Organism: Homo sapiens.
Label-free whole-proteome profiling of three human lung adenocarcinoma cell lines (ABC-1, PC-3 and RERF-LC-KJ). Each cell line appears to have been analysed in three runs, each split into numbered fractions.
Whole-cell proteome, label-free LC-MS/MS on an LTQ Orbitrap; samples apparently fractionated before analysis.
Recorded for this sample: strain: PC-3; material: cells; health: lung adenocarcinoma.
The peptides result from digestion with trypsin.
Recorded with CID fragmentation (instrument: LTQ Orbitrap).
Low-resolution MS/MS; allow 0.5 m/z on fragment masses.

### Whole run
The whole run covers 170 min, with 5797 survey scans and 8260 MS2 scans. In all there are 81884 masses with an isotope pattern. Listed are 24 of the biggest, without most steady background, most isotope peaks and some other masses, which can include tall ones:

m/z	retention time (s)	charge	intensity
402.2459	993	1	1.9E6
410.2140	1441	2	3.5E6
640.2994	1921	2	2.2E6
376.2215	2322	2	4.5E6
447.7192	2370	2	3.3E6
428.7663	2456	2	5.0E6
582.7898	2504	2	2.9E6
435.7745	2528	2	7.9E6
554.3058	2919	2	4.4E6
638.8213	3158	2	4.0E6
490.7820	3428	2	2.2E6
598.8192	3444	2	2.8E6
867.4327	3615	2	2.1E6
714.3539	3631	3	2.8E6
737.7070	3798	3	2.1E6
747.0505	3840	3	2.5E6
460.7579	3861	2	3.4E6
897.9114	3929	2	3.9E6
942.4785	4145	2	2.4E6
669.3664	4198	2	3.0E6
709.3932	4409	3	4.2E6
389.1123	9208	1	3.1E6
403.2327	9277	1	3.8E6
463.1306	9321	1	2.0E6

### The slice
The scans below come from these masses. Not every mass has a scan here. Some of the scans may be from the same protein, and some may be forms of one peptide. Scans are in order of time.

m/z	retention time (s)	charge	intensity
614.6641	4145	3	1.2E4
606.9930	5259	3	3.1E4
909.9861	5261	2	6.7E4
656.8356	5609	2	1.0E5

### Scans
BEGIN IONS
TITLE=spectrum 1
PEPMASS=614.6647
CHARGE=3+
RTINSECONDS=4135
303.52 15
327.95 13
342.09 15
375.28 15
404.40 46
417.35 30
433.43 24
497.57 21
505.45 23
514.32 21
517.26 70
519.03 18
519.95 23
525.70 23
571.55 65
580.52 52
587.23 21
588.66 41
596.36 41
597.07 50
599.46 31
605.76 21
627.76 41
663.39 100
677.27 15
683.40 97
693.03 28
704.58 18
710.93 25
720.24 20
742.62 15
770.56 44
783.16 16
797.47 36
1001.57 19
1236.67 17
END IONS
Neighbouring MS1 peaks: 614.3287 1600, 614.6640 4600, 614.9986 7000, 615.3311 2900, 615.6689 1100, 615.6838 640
Fragment annotation: 404.40 (y3 +TQR); 517.26 (y4 +I); 417.35 (y7++ +C[+71.0371]AA); 580.52 (y10++ +NPD); 683.40 (b6); 797.47 (b7 +N); 505.45 (b9++ +PD); 627.76 (b11++ +C[+71.0371]A); 663.39 (b12++ +A); 720.24 (b13++ +I); 770.56 (b14++ +T); 514.32 (y9-H2O++); 1236.67 (b11-H2O); 710.93 (b13-H2O++)
Candidates:
1) LITIEINPDC[+71.0371]AAITQR (probable, 90%)
From: Catechol O-methyltransferase (COMT, P21964)

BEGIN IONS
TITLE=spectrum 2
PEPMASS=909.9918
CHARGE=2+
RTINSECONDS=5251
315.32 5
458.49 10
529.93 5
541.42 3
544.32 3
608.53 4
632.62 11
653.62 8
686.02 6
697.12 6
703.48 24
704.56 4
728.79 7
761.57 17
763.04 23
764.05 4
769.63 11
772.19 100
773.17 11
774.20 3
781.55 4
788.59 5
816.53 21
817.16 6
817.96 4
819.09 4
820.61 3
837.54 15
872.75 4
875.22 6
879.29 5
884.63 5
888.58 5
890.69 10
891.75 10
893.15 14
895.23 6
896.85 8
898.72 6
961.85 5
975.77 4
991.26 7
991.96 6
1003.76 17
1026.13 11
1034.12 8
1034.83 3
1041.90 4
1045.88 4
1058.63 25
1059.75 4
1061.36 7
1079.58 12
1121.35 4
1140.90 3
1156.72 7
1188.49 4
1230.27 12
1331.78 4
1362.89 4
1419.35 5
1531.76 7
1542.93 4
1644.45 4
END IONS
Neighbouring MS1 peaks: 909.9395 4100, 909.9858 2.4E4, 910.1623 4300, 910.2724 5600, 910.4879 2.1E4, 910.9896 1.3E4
Fragment annotation: 458.49 (y4); 632.62 (y5 +C[+71.0371]); 761.57 (y6 +E); 890.69 (y7 +E); 1003.76 (y8 +L); 1542.93 (y13); 772.19 (y13++); 703.48 (b6); 816.53 (b7 +L); 1058.63 (b9 +LE); 1531.76 (b13); 763.04 (y13-H2O++); 788.59 (a7); 704.56 (b6 13C); 1059.75 (b9 13C)
Candidates:
1) YLPDTLLLEEC[+71.0371]GLLR (probable, 90%)
From: Catechol O-methyltransferase (COMT, P21964)

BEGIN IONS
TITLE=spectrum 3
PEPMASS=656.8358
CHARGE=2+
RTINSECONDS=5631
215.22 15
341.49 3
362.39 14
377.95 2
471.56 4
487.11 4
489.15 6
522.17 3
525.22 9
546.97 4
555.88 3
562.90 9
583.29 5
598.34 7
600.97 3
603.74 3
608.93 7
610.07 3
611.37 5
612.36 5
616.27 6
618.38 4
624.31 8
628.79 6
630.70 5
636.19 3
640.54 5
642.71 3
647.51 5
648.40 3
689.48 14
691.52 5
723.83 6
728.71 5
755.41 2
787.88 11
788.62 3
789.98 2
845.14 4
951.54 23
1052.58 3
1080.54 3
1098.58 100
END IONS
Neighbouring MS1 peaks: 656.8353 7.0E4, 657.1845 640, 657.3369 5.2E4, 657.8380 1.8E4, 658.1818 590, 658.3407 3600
Fragment annotation: 215.22 (y2 +PV); 362.39 (y3 +F); 525.22 (y4 +Y); 624.31 (y5 +V); 489.15 (b4); 689.48 (b6 +TV); 788.62 (b7 +V); 951.54 (b8 +Y); 1098.58 (b9 +F); 1080.54 (b9-H2O)
Candidates:
1) MPPYTVVYFPV (secure, 99%)
From: Glutathione S-transferase P (GSTP1, P09211)

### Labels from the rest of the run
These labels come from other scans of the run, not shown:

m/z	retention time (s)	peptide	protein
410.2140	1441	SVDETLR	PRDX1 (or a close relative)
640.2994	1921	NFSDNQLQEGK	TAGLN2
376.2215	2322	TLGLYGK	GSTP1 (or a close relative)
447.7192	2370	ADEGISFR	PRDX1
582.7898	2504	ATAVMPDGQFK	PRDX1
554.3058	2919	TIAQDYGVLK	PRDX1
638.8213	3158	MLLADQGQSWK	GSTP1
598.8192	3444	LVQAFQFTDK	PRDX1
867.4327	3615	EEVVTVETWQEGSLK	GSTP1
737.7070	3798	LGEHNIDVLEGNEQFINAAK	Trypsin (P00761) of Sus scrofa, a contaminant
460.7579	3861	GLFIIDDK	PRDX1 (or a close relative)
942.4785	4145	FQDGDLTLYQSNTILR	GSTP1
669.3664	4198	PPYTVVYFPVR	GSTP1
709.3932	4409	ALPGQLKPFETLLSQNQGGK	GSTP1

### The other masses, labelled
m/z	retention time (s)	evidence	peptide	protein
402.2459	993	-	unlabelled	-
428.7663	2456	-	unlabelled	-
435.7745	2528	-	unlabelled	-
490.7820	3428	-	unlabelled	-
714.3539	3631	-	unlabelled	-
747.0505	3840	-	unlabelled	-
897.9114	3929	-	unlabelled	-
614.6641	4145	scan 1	LITIEINPDC[+71.0371]AAITQR	COMT
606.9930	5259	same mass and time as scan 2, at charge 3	YLPDTLLLEEC[+71.0371]GLLR	COMT
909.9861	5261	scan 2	YLPDTLLLEEC[+71.0371]GLLR	COMT
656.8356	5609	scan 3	MPPYTVVYFPV	GSTP1
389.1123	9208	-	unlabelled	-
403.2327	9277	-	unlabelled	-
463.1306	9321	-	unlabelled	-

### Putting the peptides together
- Scans 1 and 2: 2 peptides of Catechol O-methyltransferase (COMT, P21964). These scans cover residues 136-151 and 197-211 of its 271 residues.